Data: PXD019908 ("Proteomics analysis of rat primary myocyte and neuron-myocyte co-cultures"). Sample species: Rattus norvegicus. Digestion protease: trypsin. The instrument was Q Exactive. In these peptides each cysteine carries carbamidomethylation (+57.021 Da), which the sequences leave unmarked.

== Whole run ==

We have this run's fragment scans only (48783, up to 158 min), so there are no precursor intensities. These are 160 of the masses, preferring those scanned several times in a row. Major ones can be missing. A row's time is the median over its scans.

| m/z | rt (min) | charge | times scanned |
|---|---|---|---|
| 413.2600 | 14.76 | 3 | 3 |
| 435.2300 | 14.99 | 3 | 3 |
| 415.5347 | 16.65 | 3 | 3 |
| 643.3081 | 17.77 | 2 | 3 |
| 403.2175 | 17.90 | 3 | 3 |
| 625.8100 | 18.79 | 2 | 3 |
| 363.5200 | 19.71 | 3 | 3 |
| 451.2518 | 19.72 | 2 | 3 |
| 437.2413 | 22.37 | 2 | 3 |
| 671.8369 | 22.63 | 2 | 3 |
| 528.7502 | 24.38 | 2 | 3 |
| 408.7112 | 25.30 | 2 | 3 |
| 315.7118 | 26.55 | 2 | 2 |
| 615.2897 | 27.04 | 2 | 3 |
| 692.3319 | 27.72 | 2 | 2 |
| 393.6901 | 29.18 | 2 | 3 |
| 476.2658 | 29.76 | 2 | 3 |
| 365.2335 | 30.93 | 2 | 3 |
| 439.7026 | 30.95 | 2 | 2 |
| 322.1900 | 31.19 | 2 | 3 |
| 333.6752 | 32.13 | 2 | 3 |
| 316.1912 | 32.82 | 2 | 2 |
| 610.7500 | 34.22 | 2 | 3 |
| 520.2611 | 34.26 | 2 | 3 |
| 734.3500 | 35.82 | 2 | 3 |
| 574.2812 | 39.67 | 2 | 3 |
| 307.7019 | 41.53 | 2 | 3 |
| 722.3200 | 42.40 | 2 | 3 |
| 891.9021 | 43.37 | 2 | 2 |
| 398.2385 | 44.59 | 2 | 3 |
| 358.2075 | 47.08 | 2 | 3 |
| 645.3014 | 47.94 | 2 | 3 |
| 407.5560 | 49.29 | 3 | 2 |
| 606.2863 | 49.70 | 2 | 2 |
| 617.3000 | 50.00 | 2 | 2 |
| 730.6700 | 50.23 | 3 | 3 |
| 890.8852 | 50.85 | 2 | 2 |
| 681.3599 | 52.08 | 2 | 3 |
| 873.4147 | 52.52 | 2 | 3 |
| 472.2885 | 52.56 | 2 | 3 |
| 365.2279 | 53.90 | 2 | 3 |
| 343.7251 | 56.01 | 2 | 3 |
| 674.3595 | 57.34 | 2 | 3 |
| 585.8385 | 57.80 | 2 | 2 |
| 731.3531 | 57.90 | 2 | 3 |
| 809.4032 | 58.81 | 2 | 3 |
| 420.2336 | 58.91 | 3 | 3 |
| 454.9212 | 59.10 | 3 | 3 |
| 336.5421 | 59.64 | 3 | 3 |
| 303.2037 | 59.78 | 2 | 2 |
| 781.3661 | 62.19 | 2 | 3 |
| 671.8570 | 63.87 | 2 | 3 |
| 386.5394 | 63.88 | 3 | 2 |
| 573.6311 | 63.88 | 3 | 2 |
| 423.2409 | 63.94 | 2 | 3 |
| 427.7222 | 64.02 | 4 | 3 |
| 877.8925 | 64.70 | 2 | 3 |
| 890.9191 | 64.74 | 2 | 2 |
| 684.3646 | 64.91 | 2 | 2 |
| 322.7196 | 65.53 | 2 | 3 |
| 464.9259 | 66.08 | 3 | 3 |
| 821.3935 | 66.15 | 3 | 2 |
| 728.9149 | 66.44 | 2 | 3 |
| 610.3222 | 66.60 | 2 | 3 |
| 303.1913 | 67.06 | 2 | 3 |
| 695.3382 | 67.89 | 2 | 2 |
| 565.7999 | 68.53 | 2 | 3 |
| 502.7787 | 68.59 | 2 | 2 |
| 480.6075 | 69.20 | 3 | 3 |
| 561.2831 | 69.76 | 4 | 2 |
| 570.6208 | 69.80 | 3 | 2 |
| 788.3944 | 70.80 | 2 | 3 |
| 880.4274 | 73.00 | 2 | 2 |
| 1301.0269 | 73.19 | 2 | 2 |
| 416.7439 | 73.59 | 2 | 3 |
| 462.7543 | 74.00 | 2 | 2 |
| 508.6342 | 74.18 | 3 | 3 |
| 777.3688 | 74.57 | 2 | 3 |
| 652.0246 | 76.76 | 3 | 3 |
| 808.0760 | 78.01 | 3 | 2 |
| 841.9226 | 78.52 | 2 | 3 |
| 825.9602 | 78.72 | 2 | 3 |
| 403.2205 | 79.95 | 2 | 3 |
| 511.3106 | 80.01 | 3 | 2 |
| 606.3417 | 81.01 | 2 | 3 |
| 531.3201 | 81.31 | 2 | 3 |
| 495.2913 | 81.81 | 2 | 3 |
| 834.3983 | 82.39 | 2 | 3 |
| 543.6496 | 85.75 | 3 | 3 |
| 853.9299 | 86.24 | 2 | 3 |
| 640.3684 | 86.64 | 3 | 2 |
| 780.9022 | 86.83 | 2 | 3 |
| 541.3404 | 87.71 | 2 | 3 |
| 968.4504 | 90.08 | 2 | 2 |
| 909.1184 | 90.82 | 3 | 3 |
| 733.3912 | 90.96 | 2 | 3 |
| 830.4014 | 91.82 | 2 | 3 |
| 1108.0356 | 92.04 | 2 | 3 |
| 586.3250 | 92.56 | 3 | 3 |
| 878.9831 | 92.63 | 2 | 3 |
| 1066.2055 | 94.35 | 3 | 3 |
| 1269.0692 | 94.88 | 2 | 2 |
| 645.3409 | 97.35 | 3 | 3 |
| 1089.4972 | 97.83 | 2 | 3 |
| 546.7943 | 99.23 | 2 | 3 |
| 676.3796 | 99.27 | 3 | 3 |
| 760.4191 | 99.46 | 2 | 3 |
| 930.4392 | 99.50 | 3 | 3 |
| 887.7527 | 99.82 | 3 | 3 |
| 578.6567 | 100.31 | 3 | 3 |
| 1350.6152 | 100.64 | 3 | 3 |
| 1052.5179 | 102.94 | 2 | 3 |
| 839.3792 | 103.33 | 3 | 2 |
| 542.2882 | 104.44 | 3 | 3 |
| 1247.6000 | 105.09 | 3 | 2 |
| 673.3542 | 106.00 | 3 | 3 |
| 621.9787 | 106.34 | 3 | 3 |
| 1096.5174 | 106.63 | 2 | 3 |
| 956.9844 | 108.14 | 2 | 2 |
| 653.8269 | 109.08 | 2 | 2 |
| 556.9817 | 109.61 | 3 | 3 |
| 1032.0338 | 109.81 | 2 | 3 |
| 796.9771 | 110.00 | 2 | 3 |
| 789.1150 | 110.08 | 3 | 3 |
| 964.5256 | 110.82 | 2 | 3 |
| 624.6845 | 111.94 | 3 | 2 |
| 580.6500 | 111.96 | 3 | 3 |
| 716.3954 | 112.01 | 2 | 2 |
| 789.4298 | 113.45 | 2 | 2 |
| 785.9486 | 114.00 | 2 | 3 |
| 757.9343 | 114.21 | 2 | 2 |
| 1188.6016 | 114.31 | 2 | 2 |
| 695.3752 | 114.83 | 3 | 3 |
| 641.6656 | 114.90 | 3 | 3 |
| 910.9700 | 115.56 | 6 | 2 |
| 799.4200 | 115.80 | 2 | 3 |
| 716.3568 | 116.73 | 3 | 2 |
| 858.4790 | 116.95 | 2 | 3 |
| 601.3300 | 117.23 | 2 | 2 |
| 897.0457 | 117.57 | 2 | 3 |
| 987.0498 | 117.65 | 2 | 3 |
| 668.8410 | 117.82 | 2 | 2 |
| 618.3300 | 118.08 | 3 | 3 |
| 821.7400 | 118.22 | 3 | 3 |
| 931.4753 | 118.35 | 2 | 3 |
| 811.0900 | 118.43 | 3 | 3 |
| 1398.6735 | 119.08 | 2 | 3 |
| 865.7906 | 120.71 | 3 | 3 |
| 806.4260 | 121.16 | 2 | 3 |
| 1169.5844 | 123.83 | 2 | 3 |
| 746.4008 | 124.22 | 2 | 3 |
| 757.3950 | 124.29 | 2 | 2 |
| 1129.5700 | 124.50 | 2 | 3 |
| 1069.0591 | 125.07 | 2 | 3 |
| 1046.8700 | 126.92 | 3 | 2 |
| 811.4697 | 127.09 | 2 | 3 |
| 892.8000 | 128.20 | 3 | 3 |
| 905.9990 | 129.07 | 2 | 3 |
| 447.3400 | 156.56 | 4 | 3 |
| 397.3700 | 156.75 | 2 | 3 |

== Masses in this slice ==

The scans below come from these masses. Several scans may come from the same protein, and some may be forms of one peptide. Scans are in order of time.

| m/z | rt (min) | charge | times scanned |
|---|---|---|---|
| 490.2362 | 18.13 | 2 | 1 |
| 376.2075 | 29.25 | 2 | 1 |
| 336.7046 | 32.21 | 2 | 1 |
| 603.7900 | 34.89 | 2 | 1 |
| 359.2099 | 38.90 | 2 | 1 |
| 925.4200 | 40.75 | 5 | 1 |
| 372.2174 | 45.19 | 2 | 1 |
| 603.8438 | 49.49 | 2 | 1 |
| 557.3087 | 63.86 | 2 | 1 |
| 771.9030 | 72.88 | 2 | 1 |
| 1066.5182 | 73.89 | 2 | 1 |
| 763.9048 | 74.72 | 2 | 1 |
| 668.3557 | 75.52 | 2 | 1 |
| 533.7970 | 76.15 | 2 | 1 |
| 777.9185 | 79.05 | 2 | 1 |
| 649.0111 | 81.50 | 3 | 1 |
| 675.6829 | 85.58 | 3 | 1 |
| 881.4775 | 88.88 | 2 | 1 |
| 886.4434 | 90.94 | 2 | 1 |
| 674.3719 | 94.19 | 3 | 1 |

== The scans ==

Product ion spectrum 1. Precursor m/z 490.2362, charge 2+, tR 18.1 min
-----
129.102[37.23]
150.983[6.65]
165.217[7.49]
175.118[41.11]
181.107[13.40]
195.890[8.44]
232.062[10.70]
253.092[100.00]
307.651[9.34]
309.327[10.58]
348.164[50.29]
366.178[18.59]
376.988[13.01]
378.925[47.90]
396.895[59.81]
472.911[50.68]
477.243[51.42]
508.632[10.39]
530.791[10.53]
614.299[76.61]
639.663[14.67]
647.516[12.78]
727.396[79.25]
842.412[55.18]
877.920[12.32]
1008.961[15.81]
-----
Likeliest peptide: HDLHGTGSR [99%]
Marked peaks:
-----
129.102[37.23] [?]
150.983[6.65] [?]
165.217[7.49] [?]
175.118[41.11] [y1]
181.107[13.40] [?]
195.890[8.44] [?]
232.062[10.70] [?]
253.092[100.00] [b2]
307.651[9.34] [y6²⁺]
309.327[10.58] [?]
348.164[50.29] [b3-H2O]
366.178[18.59] [b3]
376.988[13.01] [?]
378.925[47.90] [?]
396.895[59.81] [?]
472.911[50.68] [?]
477.243[51.42] [y5]
508.632[10.39] [?]
530.791[10.53] [?]
614.299[76.61] [y6]
639.663[14.67] [?]
647.516[12.78] [?]
727.396[79.25] [y7]
842.412[55.18] [y8]
877.920[12.32] [?]
1008.961[15.81] [?]
-----

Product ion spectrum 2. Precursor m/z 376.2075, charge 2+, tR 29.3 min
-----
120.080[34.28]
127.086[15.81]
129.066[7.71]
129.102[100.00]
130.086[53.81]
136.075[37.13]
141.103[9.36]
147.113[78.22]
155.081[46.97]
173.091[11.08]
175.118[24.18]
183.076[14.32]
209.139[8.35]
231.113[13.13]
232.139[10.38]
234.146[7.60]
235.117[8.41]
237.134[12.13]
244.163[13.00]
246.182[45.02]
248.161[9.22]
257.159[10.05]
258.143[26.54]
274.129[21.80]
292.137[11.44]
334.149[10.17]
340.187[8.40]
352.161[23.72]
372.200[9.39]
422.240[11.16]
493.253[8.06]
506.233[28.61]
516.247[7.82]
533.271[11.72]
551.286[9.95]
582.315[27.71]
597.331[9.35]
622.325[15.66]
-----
Likeliest peptide: GPHVDVK [85%]
Marked peaks:
-----
120.080[34.28] [?]
127.086[15.81] [a2]
129.066[7.71] [?]
129.102[100.00] [y1-H2O]
130.086[53.81] [y1-NH3]
136.075[37.13] [?]
141.103[9.36] [?]
147.113[78.22] [y1]
155.081[46.97] [b2]
173.091[11.08] [?]
175.118[24.18] [?]
183.076[14.32] [?]
209.139[8.35] [?]
231.113[13.13] [?]
232.139[10.38] [?]
234.146[7.60] [?]
235.117[8.41] [?]
237.134[12.13] [?]
244.163[13.00] [?]
246.182[45.02] [y2]
248.161[9.22] [?]
257.159[10.05] [?]
258.143[26.54] [?]
274.129[21.80] [b3-H2O]
292.137[11.44] [b3]
334.149[10.17] [?]
340.187[8.40] [?]
352.161[23.72] [internal HVD]
372.200[9.39] [?]
422.240[11.16] [?]
493.253[8.06] [?]
506.233[28.61] [b5]
516.247[7.82] [?]
533.271[11.72] [?]
551.286[9.95] [?]
582.315[27.71] [?]
597.331[9.35] [y5]
622.325[15.66] [?]
-----

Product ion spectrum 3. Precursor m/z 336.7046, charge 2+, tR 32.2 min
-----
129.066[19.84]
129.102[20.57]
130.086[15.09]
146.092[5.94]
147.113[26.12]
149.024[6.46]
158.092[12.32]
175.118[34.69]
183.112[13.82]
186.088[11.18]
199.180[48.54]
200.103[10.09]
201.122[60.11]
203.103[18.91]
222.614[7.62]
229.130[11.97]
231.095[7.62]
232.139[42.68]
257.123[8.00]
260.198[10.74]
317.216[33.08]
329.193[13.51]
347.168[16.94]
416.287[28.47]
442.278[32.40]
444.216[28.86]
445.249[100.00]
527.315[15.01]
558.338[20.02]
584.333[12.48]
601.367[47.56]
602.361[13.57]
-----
Likeliest peptide: AGQVGLK [99%]
Marked peaks:
-----
129.066[19.84] [b2]
129.102[20.57] [y1-H2O]
130.086[15.09] [y1-NH3]
146.092[5.94] [?]
147.113[26.12] [y1]
149.024[6.46] [?]
158.092[12.32] [?]
175.118[34.69] [?]
183.112[13.82] [?]
186.088[11.18] [?]
199.180[48.54] [?]
200.103[10.09] [?]
201.122[60.11] [?]
203.103[18.91] [?]
222.614[7.62] [?]
229.130[11.97] [a3]
231.095[7.62] [?]
232.139[42.68] [?]
257.123[8.00] [b3]
260.198[10.74] [y2]
317.216[33.08] [y3]
329.193[13.51] [?]
347.168[16.94] [?]
416.287[28.47] [y4]
442.278[32.40] [?]
444.216[28.86] [?]
445.249[100.00] [?]
527.315[15.01] [y5-NH3]
558.338[20.02] [?]
584.333[12.48] [y6-NH3]
601.367[47.56] [y6]
602.361[13.57] [?]
-----

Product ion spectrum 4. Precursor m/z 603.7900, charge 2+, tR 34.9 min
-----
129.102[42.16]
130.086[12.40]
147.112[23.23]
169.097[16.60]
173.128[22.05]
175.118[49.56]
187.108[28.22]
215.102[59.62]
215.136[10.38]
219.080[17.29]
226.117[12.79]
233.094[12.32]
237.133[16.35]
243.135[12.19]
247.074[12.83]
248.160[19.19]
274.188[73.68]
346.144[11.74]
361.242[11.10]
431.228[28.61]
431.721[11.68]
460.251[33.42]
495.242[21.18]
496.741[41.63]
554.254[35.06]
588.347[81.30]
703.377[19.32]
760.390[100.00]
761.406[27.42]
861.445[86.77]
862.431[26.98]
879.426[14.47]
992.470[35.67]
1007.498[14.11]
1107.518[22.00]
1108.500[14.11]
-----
Likeliest peptide: VDMTGDKGEVR [99%]
Marked peaks:
-----
129.102[42.16] [?]
130.086[12.40] [?]
147.112[23.23] [?]
169.097[16.60] [?]
173.128[22.05] [?]
175.118[49.56] [y1]
187.108[28.22] [a2]
215.102[59.62] [b2]
215.136[10.38] [?]
219.080[17.29] [internal DM-CO]
226.117[12.79] [?]
233.094[12.32] [internal MT]
237.133[16.35] [?]
243.135[12.19] [?]
247.074[12.83] [internal DM]
248.160[19.19] [?]
274.188[73.68] [y2]
346.144[11.74] [b3]
361.242[11.10] [?]
431.228[28.61] [y8²⁺]
431.721[11.68] [?]
460.251[33.42] [y4]
495.242[21.18] [?]
496.741[41.63] [y9²⁺]
554.254[35.06] [y10²⁺]
588.347[81.30] [y5]
703.377[19.32] [y6]
760.390[100.00] [y7]
761.406[27.42] [?]
861.445[86.77] [y8]
862.431[26.98] [?]
879.426[14.47] [?]
992.470[35.67] [y9]
1007.498[14.11] [?]
1107.518[22.00] [y10]
1108.500[14.11] [?]
-----

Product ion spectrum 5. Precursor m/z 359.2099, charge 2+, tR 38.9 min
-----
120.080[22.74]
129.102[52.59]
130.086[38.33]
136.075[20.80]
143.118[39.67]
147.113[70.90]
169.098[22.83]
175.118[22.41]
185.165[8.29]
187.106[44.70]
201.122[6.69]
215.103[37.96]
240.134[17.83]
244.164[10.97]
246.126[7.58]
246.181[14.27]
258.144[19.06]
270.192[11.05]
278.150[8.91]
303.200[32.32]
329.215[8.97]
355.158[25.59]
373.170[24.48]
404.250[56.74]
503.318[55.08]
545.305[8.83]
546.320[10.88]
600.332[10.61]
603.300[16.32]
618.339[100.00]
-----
Likeliest peptide: VDVTGVK [99%]
Marked peaks:
-----
120.080[22.74] [?]
129.102[52.59] [y1-H2O]
130.086[38.33] [y1-NH3]
136.075[20.80] [?]
143.118[39.67] [?]
147.113[70.90] [y1]
169.098[22.83] [?]
175.118[22.41] [?]
185.165[8.29] [?]
187.106[44.70] [a2]
201.122[6.69] [internal VT]
215.103[37.96] [b2]
240.134[17.83] [internal VTG-H2O]
244.164[10.97] [?]
246.126[7.58] [?]
246.181[14.27] [y2]
258.144[19.06] [internal VTG]
270.192[11.05] [?]
278.150[8.91] [?]
303.200[32.32] [y3]
329.215[8.97] [?]
355.158[25.59] [?]
373.170[24.48] [internal DVTG]
404.250[56.74] [y4]
503.318[55.08] [y5]
545.305[8.83] [?]
546.320[10.88] [?]
600.332[10.61] [y6-H2O]
603.300[16.32] [?]
618.339[100.00] [y6]
-----

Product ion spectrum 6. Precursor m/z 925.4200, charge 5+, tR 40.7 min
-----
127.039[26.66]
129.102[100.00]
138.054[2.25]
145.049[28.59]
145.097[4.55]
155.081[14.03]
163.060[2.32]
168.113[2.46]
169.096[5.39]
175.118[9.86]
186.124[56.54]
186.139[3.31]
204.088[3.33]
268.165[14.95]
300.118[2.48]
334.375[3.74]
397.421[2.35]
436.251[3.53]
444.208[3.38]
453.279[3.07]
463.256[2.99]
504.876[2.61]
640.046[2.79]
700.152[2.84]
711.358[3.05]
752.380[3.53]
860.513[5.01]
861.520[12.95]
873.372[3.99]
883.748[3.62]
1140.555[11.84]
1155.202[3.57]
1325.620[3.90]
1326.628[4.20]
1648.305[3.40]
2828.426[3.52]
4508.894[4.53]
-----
Likeliest peptide: unknown

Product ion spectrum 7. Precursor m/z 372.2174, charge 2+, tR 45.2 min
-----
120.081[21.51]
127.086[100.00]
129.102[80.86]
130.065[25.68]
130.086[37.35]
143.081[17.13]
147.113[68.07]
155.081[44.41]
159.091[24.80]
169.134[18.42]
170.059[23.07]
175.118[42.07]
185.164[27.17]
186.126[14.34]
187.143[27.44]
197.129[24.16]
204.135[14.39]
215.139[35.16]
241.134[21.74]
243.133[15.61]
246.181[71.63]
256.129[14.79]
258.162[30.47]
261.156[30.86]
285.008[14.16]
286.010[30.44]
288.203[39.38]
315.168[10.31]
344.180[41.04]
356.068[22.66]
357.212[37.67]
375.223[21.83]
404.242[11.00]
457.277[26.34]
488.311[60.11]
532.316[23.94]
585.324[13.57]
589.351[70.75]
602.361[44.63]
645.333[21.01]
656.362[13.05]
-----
Likeliest peptide: GPTLEVK [99%]
Marked peaks:
-----
120.081[21.51] [?]
127.086[100.00] [a2]
129.102[80.86] [y1-H2O]
130.065[25.68] [?]
130.086[37.35] [y1-NH3]
143.081[17.13] [?]
147.113[68.07] [y1]
155.081[44.41] [b2]
159.091[24.80] [?]
169.134[18.42] [?]
170.059[23.07] [?]
175.118[42.07] [?]
185.164[27.17] [?]
186.126[14.34] [?]
187.143[27.44] [?]
197.129[24.16] [?]
204.135[14.39] [?]
215.139[35.16] [?]
241.134[21.74] [?]
243.133[15.61] [?]
246.181[71.63] [y2]
256.129[14.79] [b3]
258.162[30.47] [?]
261.156[30.86] [?]
285.008[14.16] [?]
286.010[30.44] [?]
288.203[39.38] [?]
315.168[10.31] [?]
344.180[41.04] [internal TLE]
356.068[22.66] [?]
357.212[37.67] [y3-H2O]
375.223[21.83] [y3]
404.242[11.00] [?]
457.277[26.34] [?]
488.311[60.11] [y4]
532.316[23.94] [?]
585.324[13.57] [?]
589.351[70.75] [y5]
602.361[44.63] [?]
645.333[21.01] [?]
656.362[13.05] [?]
-----

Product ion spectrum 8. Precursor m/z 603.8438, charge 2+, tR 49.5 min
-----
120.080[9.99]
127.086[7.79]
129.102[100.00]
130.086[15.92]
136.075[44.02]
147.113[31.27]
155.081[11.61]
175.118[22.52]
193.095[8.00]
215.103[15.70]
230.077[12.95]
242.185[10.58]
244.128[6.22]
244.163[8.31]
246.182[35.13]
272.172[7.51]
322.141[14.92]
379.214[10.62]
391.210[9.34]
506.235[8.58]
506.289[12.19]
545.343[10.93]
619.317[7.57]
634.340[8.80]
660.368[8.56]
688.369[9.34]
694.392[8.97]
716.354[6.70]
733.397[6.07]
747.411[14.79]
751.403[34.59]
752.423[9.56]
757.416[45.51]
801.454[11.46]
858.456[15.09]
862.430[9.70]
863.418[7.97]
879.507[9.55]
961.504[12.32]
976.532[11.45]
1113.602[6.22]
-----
Against scan 2, the neutral mass is about 455.27 Da heavier. Recurring here: that scan's y1 and y2. Shifted by that mass: scan 2's b3 to 747.411 (b7 here), b5 to 961.504 (b9 here).
Likeliest peptide: VDLKGPHVDVK [99%]
Marked peaks:
-----
120.080[9.99] [?]
127.086[7.79] [?]
129.102[100.00] [y1-H2O]
130.086[15.92] [y1-NH3]
136.075[44.02] [?]
147.113[31.27] [y1]
155.081[11.61] [?]
175.118[22.52] [?]
193.095[8.00] [?]
215.103[15.70] [b2]
230.077[12.95] [?]
242.185[10.58] [?]
244.128[6.22] [?]
244.163[8.31] [?]
246.182[35.13] [y2]
272.172[7.51] [?]
322.141[14.92] [?]
379.214[10.62] [?]
391.210[9.34] [internal GPHV]
506.235[8.58] [?]
506.289[12.19] [?]
545.343[10.93] [?]
619.317[7.57] [?]
634.340[8.80] [?]
660.368[8.56] [?]
688.369[9.34] [?]
694.392[8.97] [y6]
716.354[6.70] [?]
733.397[6.07] [y7-H2O]
747.411[14.79] [b7]
751.403[34.59] [y7]
752.423[9.56] [?]
757.416[45.51] [?]
801.454[11.46] [?]
858.456[15.09] [?]
862.430[9.70] [?]
863.418[7.97] [?]
879.507[9.55] [y8]
961.504[12.32] [b9]
976.532[11.45] [?]
1113.602[6.22] [?]
-----

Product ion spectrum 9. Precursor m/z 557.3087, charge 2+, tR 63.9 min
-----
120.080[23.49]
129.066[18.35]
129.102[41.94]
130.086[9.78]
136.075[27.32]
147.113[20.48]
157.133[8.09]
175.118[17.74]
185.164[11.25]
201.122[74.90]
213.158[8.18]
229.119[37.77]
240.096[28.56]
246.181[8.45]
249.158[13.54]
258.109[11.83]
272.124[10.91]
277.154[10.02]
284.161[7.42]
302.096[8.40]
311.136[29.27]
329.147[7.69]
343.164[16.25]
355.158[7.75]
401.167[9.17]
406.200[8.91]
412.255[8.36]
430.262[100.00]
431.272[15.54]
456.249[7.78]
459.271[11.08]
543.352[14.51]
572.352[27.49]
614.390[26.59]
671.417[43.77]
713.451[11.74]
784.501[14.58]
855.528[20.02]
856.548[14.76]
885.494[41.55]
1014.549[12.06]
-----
Likeliest peptide: VEGDVALPSVK [99%]
Marked peaks:
-----
120.080[23.49] [?]
129.066[18.35] [?]
129.102[41.94] [y1-H2O]
130.086[9.78] [y1-NH3]
136.075[27.32] [?]
147.113[20.48] [y1]
157.133[8.09] [?]
175.118[17.74] [?]
185.164[11.25] [?]
201.122[74.90] [a2]
213.158[8.18] [?]
229.119[37.77] [b2]
240.096[28.56] [?]
246.181[8.45] [y2]
249.158[13.54] [?]
258.109[11.83] [?]
272.124[10.91] [internal GDV]
277.154[10.02] [?]
284.161[7.42] [internal PSV]
302.096[8.40] [?]
311.136[29.27] [?]
329.147[7.69] [?]
343.164[16.25] [internal GDVA]
355.158[7.75] [?]
401.167[9.17] [b4]
406.200[8.91] [?]
412.255[8.36] [y4-H2O]
430.262[100.00] [y4]
431.272[15.54] [?]
456.249[7.78] [?]
459.271[11.08] [?]
543.352[14.51] [y5]
572.352[27.49] [?]
614.390[26.59] [y6]
671.417[43.77] [?]
713.451[11.74] [y7]
784.501[14.58] [?]
855.528[20.02] [?]
856.548[14.76] [?]
885.494[41.55] [y9]
1014.549[12.06] [y10]
-----

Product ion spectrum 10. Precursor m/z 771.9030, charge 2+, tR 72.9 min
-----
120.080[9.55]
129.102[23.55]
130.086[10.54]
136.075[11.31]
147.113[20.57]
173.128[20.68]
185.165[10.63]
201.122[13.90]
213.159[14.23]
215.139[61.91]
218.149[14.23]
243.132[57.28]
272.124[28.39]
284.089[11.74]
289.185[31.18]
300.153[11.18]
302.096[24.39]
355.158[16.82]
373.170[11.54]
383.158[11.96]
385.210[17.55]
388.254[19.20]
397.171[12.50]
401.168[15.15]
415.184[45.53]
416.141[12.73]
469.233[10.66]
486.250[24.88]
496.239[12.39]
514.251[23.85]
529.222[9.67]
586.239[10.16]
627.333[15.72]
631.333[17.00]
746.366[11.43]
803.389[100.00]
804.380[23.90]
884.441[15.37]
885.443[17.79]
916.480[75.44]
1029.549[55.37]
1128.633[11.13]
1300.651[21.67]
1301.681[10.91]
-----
Likeliest peptide: LEGDVLLGDQDVAAK [99%]
Marked peaks:
-----
120.080[9.55] [?]
129.102[23.55] [y1-H2O]
130.086[10.54] [y1-NH3]
136.075[11.31] [?]
147.113[20.57] [y1]
173.128[20.68] [?]
185.165[10.63] [internal VL-CO]
201.122[13.90] [y2-NH3]
213.159[14.23] [internal VL]
215.139[61.91] [a2]
218.149[14.23] [y2]
243.132[57.28] [b2]
272.124[28.39] [internal GDV]
284.089[11.74] [internal EGD-H2O]
289.185[31.18] [y3]
300.153[11.18] [b3]
302.096[24.39] [internal EGD]
355.158[16.82] [?]
373.170[11.54] [?]
383.158[11.96] [?]
385.210[17.55] [internal GDVL]
388.254[19.20] [y4]
397.171[12.50] [b4-H2O]
401.168[15.15] [internal EGDV]
415.184[45.53] [b4]
416.141[12.73] [internal GDQD]
469.233[10.66] [?]
486.250[24.88] [y5-NH3]
496.239[12.39] [b5-H2O]
514.251[23.85] [b5]
529.222[9.67] [?]
586.239[10.16] [?]
627.333[15.72] [b6]
631.333[17.00] [y6]
746.366[11.43] [y7]
803.389[100.00] [y8]
804.380[23.90] [?]
884.441[15.37] [?]
885.443[17.79] [?]
916.480[75.44] [y9]
1029.549[55.37] [y10]
1128.633[11.13] [y11]
1300.651[21.67] [y13]
1301.681[10.91] [?]
-----

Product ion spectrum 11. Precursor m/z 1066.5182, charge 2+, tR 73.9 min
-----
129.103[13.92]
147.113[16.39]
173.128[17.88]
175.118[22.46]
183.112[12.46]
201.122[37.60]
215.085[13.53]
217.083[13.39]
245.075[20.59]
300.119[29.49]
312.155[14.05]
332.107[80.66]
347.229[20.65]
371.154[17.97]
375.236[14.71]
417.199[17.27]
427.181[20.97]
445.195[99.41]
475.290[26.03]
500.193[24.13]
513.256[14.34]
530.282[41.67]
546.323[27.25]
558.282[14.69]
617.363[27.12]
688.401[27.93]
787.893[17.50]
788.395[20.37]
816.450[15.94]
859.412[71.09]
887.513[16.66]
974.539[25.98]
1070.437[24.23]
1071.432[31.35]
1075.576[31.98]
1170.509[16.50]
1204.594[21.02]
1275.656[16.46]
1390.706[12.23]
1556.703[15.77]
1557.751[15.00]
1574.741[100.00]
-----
Likeliest peptide: LSEDLPSDAETSAQAAAGASLK [99%]
Marked peaks:
-----
129.103[13.92] [y1-H2O]
147.113[16.39] [y1]
173.128[17.88] [a2]
175.118[22.46] [?]
183.112[12.46] [b2-H2O]
201.122[37.60] [b2]
215.085[13.53] [?]
217.083[13.39] [internal SE]
245.075[20.59] [internal ED]
300.119[29.49] [internal PSD]
312.155[14.05] [b3-H2O]
332.107[80.66] [internal SED]
347.229[20.65] [y3]
371.154[17.97] [internal PSDA]
375.236[14.71] [?]
417.199[17.27] [a4]
427.181[20.97] [b4-H2O]
445.195[99.41] [b4]
475.290[26.03] [y5]
500.193[24.13] [?]
513.256[14.34] [?]
530.282[41.67] [a5]
546.323[27.25] [y6]
558.282[14.69] [b5]
617.363[27.12] [y7]
688.401[27.93] [y8]
787.893[17.50] [y17²⁺]
788.395[20.37] [y17²⁺ M+1]
816.450[15.94] [y9]
859.412[71.09] [?]
887.513[16.66] [?]
974.539[25.98] [y11]
1070.437[24.23] [?]
1071.432[31.35] [?]
1075.576[31.98] [y12]
1170.509[16.50] [?]
1204.594[21.02] [y13]
1275.656[16.46] [y14]
1390.706[12.23] [y15]
1556.703[15.77] [?]
1557.751[15.00] [y17-NH3]
1574.741[100.00] [y17]
-----

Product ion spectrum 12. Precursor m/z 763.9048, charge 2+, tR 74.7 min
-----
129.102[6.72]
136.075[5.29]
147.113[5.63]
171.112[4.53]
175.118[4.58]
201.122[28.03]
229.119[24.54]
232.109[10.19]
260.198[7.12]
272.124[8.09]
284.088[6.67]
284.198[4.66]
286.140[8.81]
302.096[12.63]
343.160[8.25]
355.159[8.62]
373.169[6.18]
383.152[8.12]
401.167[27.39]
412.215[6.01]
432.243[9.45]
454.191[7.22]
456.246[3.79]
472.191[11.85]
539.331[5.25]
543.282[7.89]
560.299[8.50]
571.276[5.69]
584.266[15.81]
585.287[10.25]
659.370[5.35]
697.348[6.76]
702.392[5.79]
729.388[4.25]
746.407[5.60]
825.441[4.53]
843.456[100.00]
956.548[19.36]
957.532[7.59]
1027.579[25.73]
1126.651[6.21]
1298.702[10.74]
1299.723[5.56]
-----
Likeliest peptide: VEGDVALPSVQGDLK [99%]
Marked peaks:
-----
129.102[6.72] [y1-H2O]
136.075[5.29] [?]
147.113[5.63] [y1]
171.112[4.53] [internal VA]
175.118[4.58] [?]
201.122[28.03] [a2]
229.119[24.54] [b2]
232.109[10.19] [?]
260.198[7.12] [y2]
272.124[8.09] [internal GDV]
284.088[6.67] [internal EGD-H2O]
284.198[4.66] [internal VAL]
286.140[8.81] [b3]
302.096[12.63] [internal EGD]
343.160[8.25] [internal GDVA]
355.159[8.62] [?]
373.169[6.18] [a4]
383.152[8.12] [b4-H2O]
401.167[27.39] [b4]
412.215[6.01] [?]
432.243[9.45] [y4]
454.191[7.22] [?]
456.246[3.79] [?]
472.191[11.85] [?]
539.331[5.25] [?]
543.282[7.89] [y5-NH3]
560.299[8.50] [y5]
571.276[5.69] [b6]
584.266[15.81] [internal PSVQGD]
585.287[10.25] [?]
659.370[5.35] [y6]
697.348[6.76] [?]
702.392[5.79] [?]
729.388[4.25] [y7-NH3]
746.407[5.60] [y7]
825.441[4.53] [y8-H2O]
843.456[100.00] [y8]
956.548[19.36] [y9]
957.532[7.59] [?]
1027.579[25.73] [y10]
1126.651[6.21] [y11]
1298.702[10.74] [y13]
1299.723[5.56] [?]
-----

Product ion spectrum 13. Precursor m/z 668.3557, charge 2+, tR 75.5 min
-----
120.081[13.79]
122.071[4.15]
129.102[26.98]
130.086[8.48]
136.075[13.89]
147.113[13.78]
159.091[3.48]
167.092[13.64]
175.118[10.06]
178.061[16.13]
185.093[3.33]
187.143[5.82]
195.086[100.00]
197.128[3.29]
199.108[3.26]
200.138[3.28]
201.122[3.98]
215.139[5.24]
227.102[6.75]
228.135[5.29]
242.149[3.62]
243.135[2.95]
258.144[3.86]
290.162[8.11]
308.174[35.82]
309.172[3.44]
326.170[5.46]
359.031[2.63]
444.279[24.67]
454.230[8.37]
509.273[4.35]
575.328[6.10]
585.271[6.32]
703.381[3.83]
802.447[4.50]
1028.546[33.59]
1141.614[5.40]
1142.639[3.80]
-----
Likeliest peptide: GHLPEVQMPSLK [99%]
Marked peaks:
-----
120.081[13.79] [?]
122.071[4.15] [?]
129.102[26.98] [y1-H2O]
130.086[8.48] [y1-NH3]
136.075[13.89] [?]
147.113[13.78] [y1]
159.091[3.48] [?]
167.092[13.64] [a2]
175.118[10.06] [?]
178.061[16.13] [?]
185.093[3.33] [internal PS]
187.143[5.82] [?]
195.086[100.00] [b2]
197.128[3.29] [?]
199.108[3.26] [internal PE-CO]
200.138[3.28] [internal VQ-CO]
201.122[3.98] [internal SL]
215.139[5.24] [?]
227.102[6.75] [internal PE]
228.135[5.29] [internal VQ]
242.149[3.62] [?]
243.135[2.95] [?]
258.144[3.86] [?]
290.162[8.11] [b3-H2O]
308.174[35.82] [b3]
309.172[3.44] [?]
326.170[5.46] [internal PEV]
359.031[2.63] [?]
444.279[24.67] [y4]
454.230[8.37] [internal PEVQ]
509.273[4.35] [?]
575.328[6.10] [y5]
585.271[6.32] [internal PEVQM]
703.381[3.83] [y6]
802.447[4.50] [y7]
1028.546[33.59] [y9]
1141.614[5.40] [y10]
1142.639[3.80] [?]
-----

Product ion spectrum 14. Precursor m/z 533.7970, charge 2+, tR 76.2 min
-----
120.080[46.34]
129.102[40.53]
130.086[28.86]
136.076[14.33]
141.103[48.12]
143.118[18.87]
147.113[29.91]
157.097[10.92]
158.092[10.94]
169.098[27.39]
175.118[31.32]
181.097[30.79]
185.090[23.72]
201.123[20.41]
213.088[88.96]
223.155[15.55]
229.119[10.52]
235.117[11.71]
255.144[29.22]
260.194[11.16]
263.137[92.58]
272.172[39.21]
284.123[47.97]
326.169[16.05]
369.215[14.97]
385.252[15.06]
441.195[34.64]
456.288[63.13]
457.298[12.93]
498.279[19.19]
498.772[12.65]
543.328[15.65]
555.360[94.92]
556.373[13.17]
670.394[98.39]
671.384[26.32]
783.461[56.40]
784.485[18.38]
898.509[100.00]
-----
Likeliest peptide: APDLDVALPR [99%]
Marked peaks:
-----
120.080[46.34] [?]
129.102[40.53] [?]
130.086[28.86] [?]
136.076[14.33] [?]
141.103[48.12] [a2]
143.118[18.87] [?]
147.113[29.91] [?]
157.097[10.92] [?]
158.092[10.94] [y1-NH3]
169.098[27.39] [b2]
175.118[31.32] [y1]
181.097[30.79] [?]
185.090[23.72] [internal PD-CO]
201.123[20.41] [internal DL-CO]
213.088[88.96] [internal PD]
223.155[15.55] [?]
229.119[10.52] [internal DL]
235.117[11.71] [?]
255.144[29.22] [y2-NH3]
260.194[11.16] [?]
263.137[92.58] [?]
272.172[39.21] [y2]
284.123[47.97] [b3]
326.169[16.05] [internal PDL]
369.215[14.97] [?]
385.252[15.06] [y3]
441.195[34.64] [internal PDLD]
456.288[63.13] [y4]
457.298[12.93] [?]
498.279[19.19] [y9²⁺]
498.772[12.65] [?]
543.328[15.65] [?]
555.360[94.92] [y5]
556.373[13.17] [?]
670.394[98.39] [y6]
671.384[26.32] [?]
783.461[56.40] [y7]
784.485[18.38] [?]
898.509[100.00] [y8]
-----

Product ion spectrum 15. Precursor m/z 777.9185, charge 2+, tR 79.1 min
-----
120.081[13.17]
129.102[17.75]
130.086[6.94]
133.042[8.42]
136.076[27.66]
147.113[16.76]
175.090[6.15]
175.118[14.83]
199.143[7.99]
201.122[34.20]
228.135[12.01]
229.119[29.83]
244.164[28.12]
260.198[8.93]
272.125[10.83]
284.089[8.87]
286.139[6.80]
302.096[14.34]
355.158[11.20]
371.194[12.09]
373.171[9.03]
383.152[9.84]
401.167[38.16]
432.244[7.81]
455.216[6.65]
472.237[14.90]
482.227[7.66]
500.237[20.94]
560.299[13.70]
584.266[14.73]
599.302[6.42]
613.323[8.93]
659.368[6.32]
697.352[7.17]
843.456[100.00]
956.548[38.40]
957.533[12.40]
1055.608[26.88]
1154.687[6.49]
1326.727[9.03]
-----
Likeliest peptide: VEGDVVLPSVQGDLK [99%]
Marked peaks:
-----
120.081[13.17] [?]
129.102[17.75] [y1-H2O]
130.086[6.94] [y1-NH3]
133.042[8.42] [?]
136.076[27.66] [?]
147.113[16.76] [y1]
175.090[6.15] [?]
175.118[14.83] [?]
199.143[7.99] [internal VV]
201.122[34.20] [a2]
228.135[12.01] [internal VQ]
229.119[29.83] [b2]
244.164[28.12] [?]
260.198[8.93] [y2]
272.125[10.83] [internal GDV]
284.089[8.87] [internal EGD-H2O]
286.139[6.80] [b3]
302.096[14.34] [internal EGD]
355.158[11.20] [?]
371.194[12.09] [internal GDVV]
373.171[9.03] [a4]
383.152[9.84] [b4-H2O]
401.167[38.16] [b4]
432.244[7.81] [y4]
455.216[6.65] [?]
472.237[14.90] [a5]
482.227[7.66] [b5-H2O]
500.237[20.94] [b5]
560.299[13.70] [y5]
584.266[14.73] [internal PSVQGD]
599.302[6.42] [b6]
613.323[8.93] [?]
659.368[6.32] [y6]
697.352[7.17] [?]
843.456[100.00] [y8]
956.548[38.40] [y9]
957.533[12.40] [?]
1055.608[26.88] [y10]
1154.687[6.49] [y11]
1326.727[9.03] [y13]
-----

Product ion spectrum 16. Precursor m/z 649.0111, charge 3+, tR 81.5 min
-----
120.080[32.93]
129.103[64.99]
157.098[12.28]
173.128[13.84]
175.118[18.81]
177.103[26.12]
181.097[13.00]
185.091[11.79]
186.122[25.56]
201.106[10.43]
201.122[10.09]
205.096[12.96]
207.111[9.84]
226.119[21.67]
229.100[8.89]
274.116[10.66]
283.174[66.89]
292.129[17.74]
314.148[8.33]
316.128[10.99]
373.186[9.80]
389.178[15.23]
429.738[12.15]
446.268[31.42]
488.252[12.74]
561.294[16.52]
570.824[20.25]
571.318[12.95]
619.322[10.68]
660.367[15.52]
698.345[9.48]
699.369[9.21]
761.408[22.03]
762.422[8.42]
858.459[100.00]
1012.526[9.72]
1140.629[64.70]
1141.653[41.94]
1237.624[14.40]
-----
Likeliest peptide: MPSFGVSVPGKPTVDASLR [99%]
Marked peaks:
-----
120.080[32.93] [imm F]
129.103[64.99] [internal GV-CO]
157.098[12.28] [internal GV]
173.128[13.84] [internal TV-CO]
175.118[18.81] [y1]
177.103[26.12] [internal FG-CO]
181.097[13.00] [?]
185.091[11.79] [internal PS]
186.122[25.56] [internal GK]
201.106[10.43] [a2]
201.122[10.09] [internal TV]
205.096[12.96] [internal FG]
207.111[9.84] [?]
226.119[21.67] [?]
229.100[8.89] [b2]
274.116[10.66] [internal SFG-H2O]
283.174[66.89] [internal PGK]
292.129[17.74] [internal SFG]
314.148[8.33] [?]
316.128[10.99] [b3]
373.186[9.80] [?]
389.178[15.23] [internal PSFG]
429.738[12.15] [y8²⁺]
446.268[31.42] [y4]
488.252[12.74] [?]
561.294[16.52] [y5]
570.824[20.25] [y11²⁺]
571.318[12.95] [?]
619.322[10.68] [?]
660.367[15.52] [y6]
698.345[9.48] [?]
699.369[9.21] [?]
761.408[22.03] [y7]
762.422[8.42] [?]
858.459[100.00] [y8]
1012.526[9.72] [?]
1140.629[64.70] [y11]
1141.653[41.94] [?]
1237.624[14.40] [?]
-----

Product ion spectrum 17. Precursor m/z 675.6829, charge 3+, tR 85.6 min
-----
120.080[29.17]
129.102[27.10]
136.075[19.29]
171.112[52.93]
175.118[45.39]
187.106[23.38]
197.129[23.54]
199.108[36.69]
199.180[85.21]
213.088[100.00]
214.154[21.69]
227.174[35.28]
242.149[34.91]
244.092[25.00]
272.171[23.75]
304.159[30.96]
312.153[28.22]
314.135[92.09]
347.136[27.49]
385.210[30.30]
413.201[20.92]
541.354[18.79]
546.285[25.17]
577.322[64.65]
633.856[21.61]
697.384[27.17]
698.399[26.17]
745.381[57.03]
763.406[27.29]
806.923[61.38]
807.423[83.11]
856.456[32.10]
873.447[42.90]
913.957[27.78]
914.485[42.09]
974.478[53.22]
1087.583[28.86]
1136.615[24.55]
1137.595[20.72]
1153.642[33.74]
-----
Likeliest peptide: TPDVSMQLPSADLELRPR [99%]
Marked peaks:
-----
120.080[29.17] [?]
129.102[27.10] [?]
136.075[19.29] [?]
171.112[52.93] [a2]
175.118[45.39] [y1]
187.106[23.38] [?]
197.129[23.54] [?]
199.108[36.69] [b2]
199.180[85.21] [?]
213.088[100.00] [?]
214.154[21.69] [?]
227.174[35.28] [?]
242.149[34.91] [?]
244.092[25.00] [?]
272.171[23.75] [y2]
304.159[30.96] [?]
312.153[28.22] [internal PDV]
314.135[92.09] [b3]
347.136[27.49] [internal SMQ]
385.210[30.30] [?]
413.201[20.92] [b4]
541.354[18.79] [y4]
546.285[25.17] [?]
577.322[64.65] [y10²⁺]
633.856[21.61] [y11²⁺]
697.384[27.17] [?]
698.399[26.17] [?]
745.381[57.03] [?]
763.406[27.29] [y13²⁺]
806.923[61.38] [y14²⁺]
807.423[83.11] [y14²⁺ M+1]
856.456[32.10] [y15²⁺]
873.447[42.90] [?]
913.957[27.78] [?]
914.485[42.09] [?]
974.478[53.22] [?]
1087.583[28.86] [?]
1136.615[24.55] [?]
1137.595[20.72] [?]
1153.642[33.74] [?]
-----

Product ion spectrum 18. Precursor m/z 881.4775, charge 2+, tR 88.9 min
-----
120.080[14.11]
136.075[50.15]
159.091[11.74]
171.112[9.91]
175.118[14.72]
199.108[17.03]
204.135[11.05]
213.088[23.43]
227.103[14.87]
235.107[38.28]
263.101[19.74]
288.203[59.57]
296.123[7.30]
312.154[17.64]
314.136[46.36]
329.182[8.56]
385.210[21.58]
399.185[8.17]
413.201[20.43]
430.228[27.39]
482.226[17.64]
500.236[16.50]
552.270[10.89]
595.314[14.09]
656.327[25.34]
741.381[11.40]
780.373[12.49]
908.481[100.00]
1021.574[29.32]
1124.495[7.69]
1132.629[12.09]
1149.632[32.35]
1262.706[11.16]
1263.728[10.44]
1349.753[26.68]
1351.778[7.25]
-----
Likeliest peptide: TPDVSIQLPSAHLDLR [99%]
Marked peaks:
-----
120.080[14.11] [?]
136.075[50.15] [?]
159.091[11.74] [?]
171.112[9.91] [a2]
175.118[14.72] [y1]
199.108[17.03] [b2]
204.135[11.05] [?]
213.088[23.43] [internal PD]
227.103[14.87] [?]
235.107[38.28] [?]
263.101[19.74] [?]
288.203[59.57] [y2]
296.123[7.30] [b3-H2O]
312.154[17.64] [internal PDV]
314.136[46.36] [b3]
329.182[8.56] [internal SIQ]
385.210[21.58] [a4]
399.185[8.17] [internal PDVS]
413.201[20.43] [b4]
430.228[27.39] [?]
482.226[17.64] [b5-H2O]
500.236[16.50] [b5]
552.270[10.89] [?]
595.314[14.09] [b6-H2O]
656.327[25.34] [?]
741.381[11.40] [b7]
780.373[12.49] [?]
908.481[100.00] [y8]
1021.574[29.32] [y9]
1124.495[7.69] [?]
1132.629[12.09] [y10-NH3]
1149.632[32.35] [y10]
1262.706[11.16] [y11]
1263.728[10.44] [?]
1349.753[26.68] [y12]
1351.778[7.25] [?]
-----

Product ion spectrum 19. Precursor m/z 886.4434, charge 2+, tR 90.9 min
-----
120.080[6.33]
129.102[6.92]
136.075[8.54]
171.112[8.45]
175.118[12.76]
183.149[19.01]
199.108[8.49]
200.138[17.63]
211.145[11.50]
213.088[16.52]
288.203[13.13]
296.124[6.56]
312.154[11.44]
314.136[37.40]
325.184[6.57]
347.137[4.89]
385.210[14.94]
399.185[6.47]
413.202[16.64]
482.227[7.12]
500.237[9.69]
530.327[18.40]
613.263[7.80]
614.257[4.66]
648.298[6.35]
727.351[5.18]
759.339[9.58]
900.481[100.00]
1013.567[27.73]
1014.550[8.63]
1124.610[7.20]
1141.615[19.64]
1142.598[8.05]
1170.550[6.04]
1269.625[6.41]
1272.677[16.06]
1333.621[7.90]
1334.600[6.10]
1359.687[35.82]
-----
Compared with scan 17, the neutral mass is about 253.15 Da lighter. Recurring here: that scan's b2, b3, b4 and y1. Shifted by that mass: that scan's y4 to 288.203 (y2 here).
Likeliest peptide: TPDVSMQLPSADLELR [99%]
Marked peaks:
-----
120.080[6.33] [?]
129.102[6.92] [?]
136.075[8.54] [?]
171.112[8.45] [a2]
175.118[12.76] [y1]
183.149[19.01] [internal LP-CO]
199.108[8.49] [b2]
200.138[17.63] [?]
211.145[11.50] [internal LP]
213.088[16.52] [internal PD]
288.203[13.13] [y2]
296.124[6.56] [b3-H2O]
312.154[11.44] [internal PDV]
314.136[37.40] [b3]
325.184[6.57] [?]
347.137[4.89] [internal SMQ]
385.210[14.94] [a4]
399.185[6.47] [internal PDVS]
413.202[16.64] [b4]
482.227[7.12] [b5-H2O]
500.237[9.69] [b5]
530.327[18.40] [y4]
613.263[7.80] [b6-H2O]
614.257[4.66] [?]
648.298[6.35] [?]
727.351[5.18] [?]
759.339[9.58] [b7]
900.481[100.00] [y8]
1013.567[27.73] [y9]
1014.550[8.63] [?]
1124.610[7.20] [y10-NH3]
1141.615[19.64] [y10]
1142.598[8.05] [?]
1170.550[6.04] [?]
1269.625[6.41] [?]
1272.677[16.06] [y11]
1333.621[7.90] [?]
1334.600[6.10] [?]
1359.687[35.82] [y12]
-----

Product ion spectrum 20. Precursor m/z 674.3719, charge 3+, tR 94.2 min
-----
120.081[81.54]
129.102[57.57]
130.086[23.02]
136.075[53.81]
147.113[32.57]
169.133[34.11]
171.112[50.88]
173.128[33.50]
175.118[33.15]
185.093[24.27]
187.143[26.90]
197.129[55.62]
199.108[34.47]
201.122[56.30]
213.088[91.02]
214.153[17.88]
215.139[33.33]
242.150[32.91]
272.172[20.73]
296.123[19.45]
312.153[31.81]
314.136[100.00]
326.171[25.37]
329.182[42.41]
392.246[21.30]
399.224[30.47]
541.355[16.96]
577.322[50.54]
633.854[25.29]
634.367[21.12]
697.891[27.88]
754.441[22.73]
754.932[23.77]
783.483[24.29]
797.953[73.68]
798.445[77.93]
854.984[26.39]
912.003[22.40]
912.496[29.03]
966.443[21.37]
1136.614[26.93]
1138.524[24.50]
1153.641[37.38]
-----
Likeliest peptide: TPDISIQLPSADLELRPR [99%]
Marked peaks:
-----
120.081[81.54] [?]
129.102[57.57] [?]
130.086[23.02] [?]
136.075[53.81] [?]
147.113[32.57] [?]
169.133[34.11] [?]
171.112[50.88] [a2]
173.128[33.50] [?]
175.118[33.15] [y1]
185.093[24.27] [?]
187.143[26.90] [?]
197.129[55.62] [?]
199.108[34.47] [b2]
201.122[56.30] [?]
213.088[91.02] [?]
214.153[17.88] [?]
215.139[33.33] [?]
242.150[32.91] [?]
272.172[20.73] [y2]
296.123[19.45] [b3-H2O]
312.153[31.81] [?]
314.136[100.00] [b3]
326.171[25.37] [internal PDI]
329.182[42.41] [internal SIQ]
392.246[21.30] [y6²⁺]
399.224[30.47] [?]
541.355[16.96] [y4]
577.322[50.54] [y10²⁺]
633.854[25.29] [y11²⁺]
634.367[21.12] [?]
697.891[27.88] [y12²⁺]
754.441[22.73] [y13²⁺]
754.932[23.77] [?]
783.483[24.29] [y6]
797.953[73.68] [y14²⁺]
798.445[77.93] [?]
854.984[26.39] [?]
912.003[22.40] [y16²⁺]
912.496[29.03] [?]
966.443[21.37] [?]
1136.614[26.93] [y10-NH3]
1138.524[24.50] [?]
1153.641[37.38] [y10]
-----

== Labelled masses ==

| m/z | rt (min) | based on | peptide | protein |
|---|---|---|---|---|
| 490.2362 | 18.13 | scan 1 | HDLHGTGSR | Ahnak2 |
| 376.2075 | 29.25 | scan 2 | GPHVDVK | Ahnak2 |
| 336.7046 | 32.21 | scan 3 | AGQVGLK | Ahnak2 |
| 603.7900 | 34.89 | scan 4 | VDMTGDKGEVR | Ahnak2 |
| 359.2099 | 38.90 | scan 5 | VDVTGVK | Ahnak2 |
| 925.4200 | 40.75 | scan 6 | not assigned | - |
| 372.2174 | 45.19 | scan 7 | GPTLEVK | Ahnak2 |
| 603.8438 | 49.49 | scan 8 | VDLKGPHVDVK | Ahnak2 |
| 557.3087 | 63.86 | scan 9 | VEGDVALPSVK | Ahnak2 |
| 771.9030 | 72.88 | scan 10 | LEGDVLLGDQDVAAK | Ahnak2 |
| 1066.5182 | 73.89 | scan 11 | LSEDLPSDAETSAQAAAGASLK | Ahnak2 |
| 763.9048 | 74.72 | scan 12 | VEGDVALPSVQGDLK | Ahnak2 |
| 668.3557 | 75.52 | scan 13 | GHLPEVQMPSLK | Ahnak2 |
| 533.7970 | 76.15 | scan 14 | APDLDVALPR | Ahnak2 |
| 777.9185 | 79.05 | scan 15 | VEGDVVLPSVQGDLK | Ahnak2 |
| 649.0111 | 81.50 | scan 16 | MPSFGVSVPGKPTVDASLR | Ahnak2 |
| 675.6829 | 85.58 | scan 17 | TPDVSMQLPSADLELRPR | Ahnak2 |
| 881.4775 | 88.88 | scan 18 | TPDVSIQLPSAHLDLR | Ahnak2 |
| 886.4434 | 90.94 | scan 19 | TPDVSMQLPSADLELR | Ahnak2 |
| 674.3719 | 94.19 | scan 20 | TPDISIQLPSADLELRPR | Ahnak2 |

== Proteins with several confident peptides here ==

- Scans 1, 2, 3, 4, 5, 7, 8, 9, 10, 11, 12, 13, 14, 15, 16, 17, 18, 19 and 20: 19 peptides of AHNAK nucleoprotein 2 (Ahnak2, A0A8I6AAE1). These scans cover residues 107-122, 181-187, 293-299, 351-361, 408-426, 447-464, 507-517, 609-623, 1674-1695, 1806-1816, 3003-3017, 3301-3315, 3405-3416, 3431-3437, 4637-4646, 5544-5561 and 6939-6947 of its 7434 residues.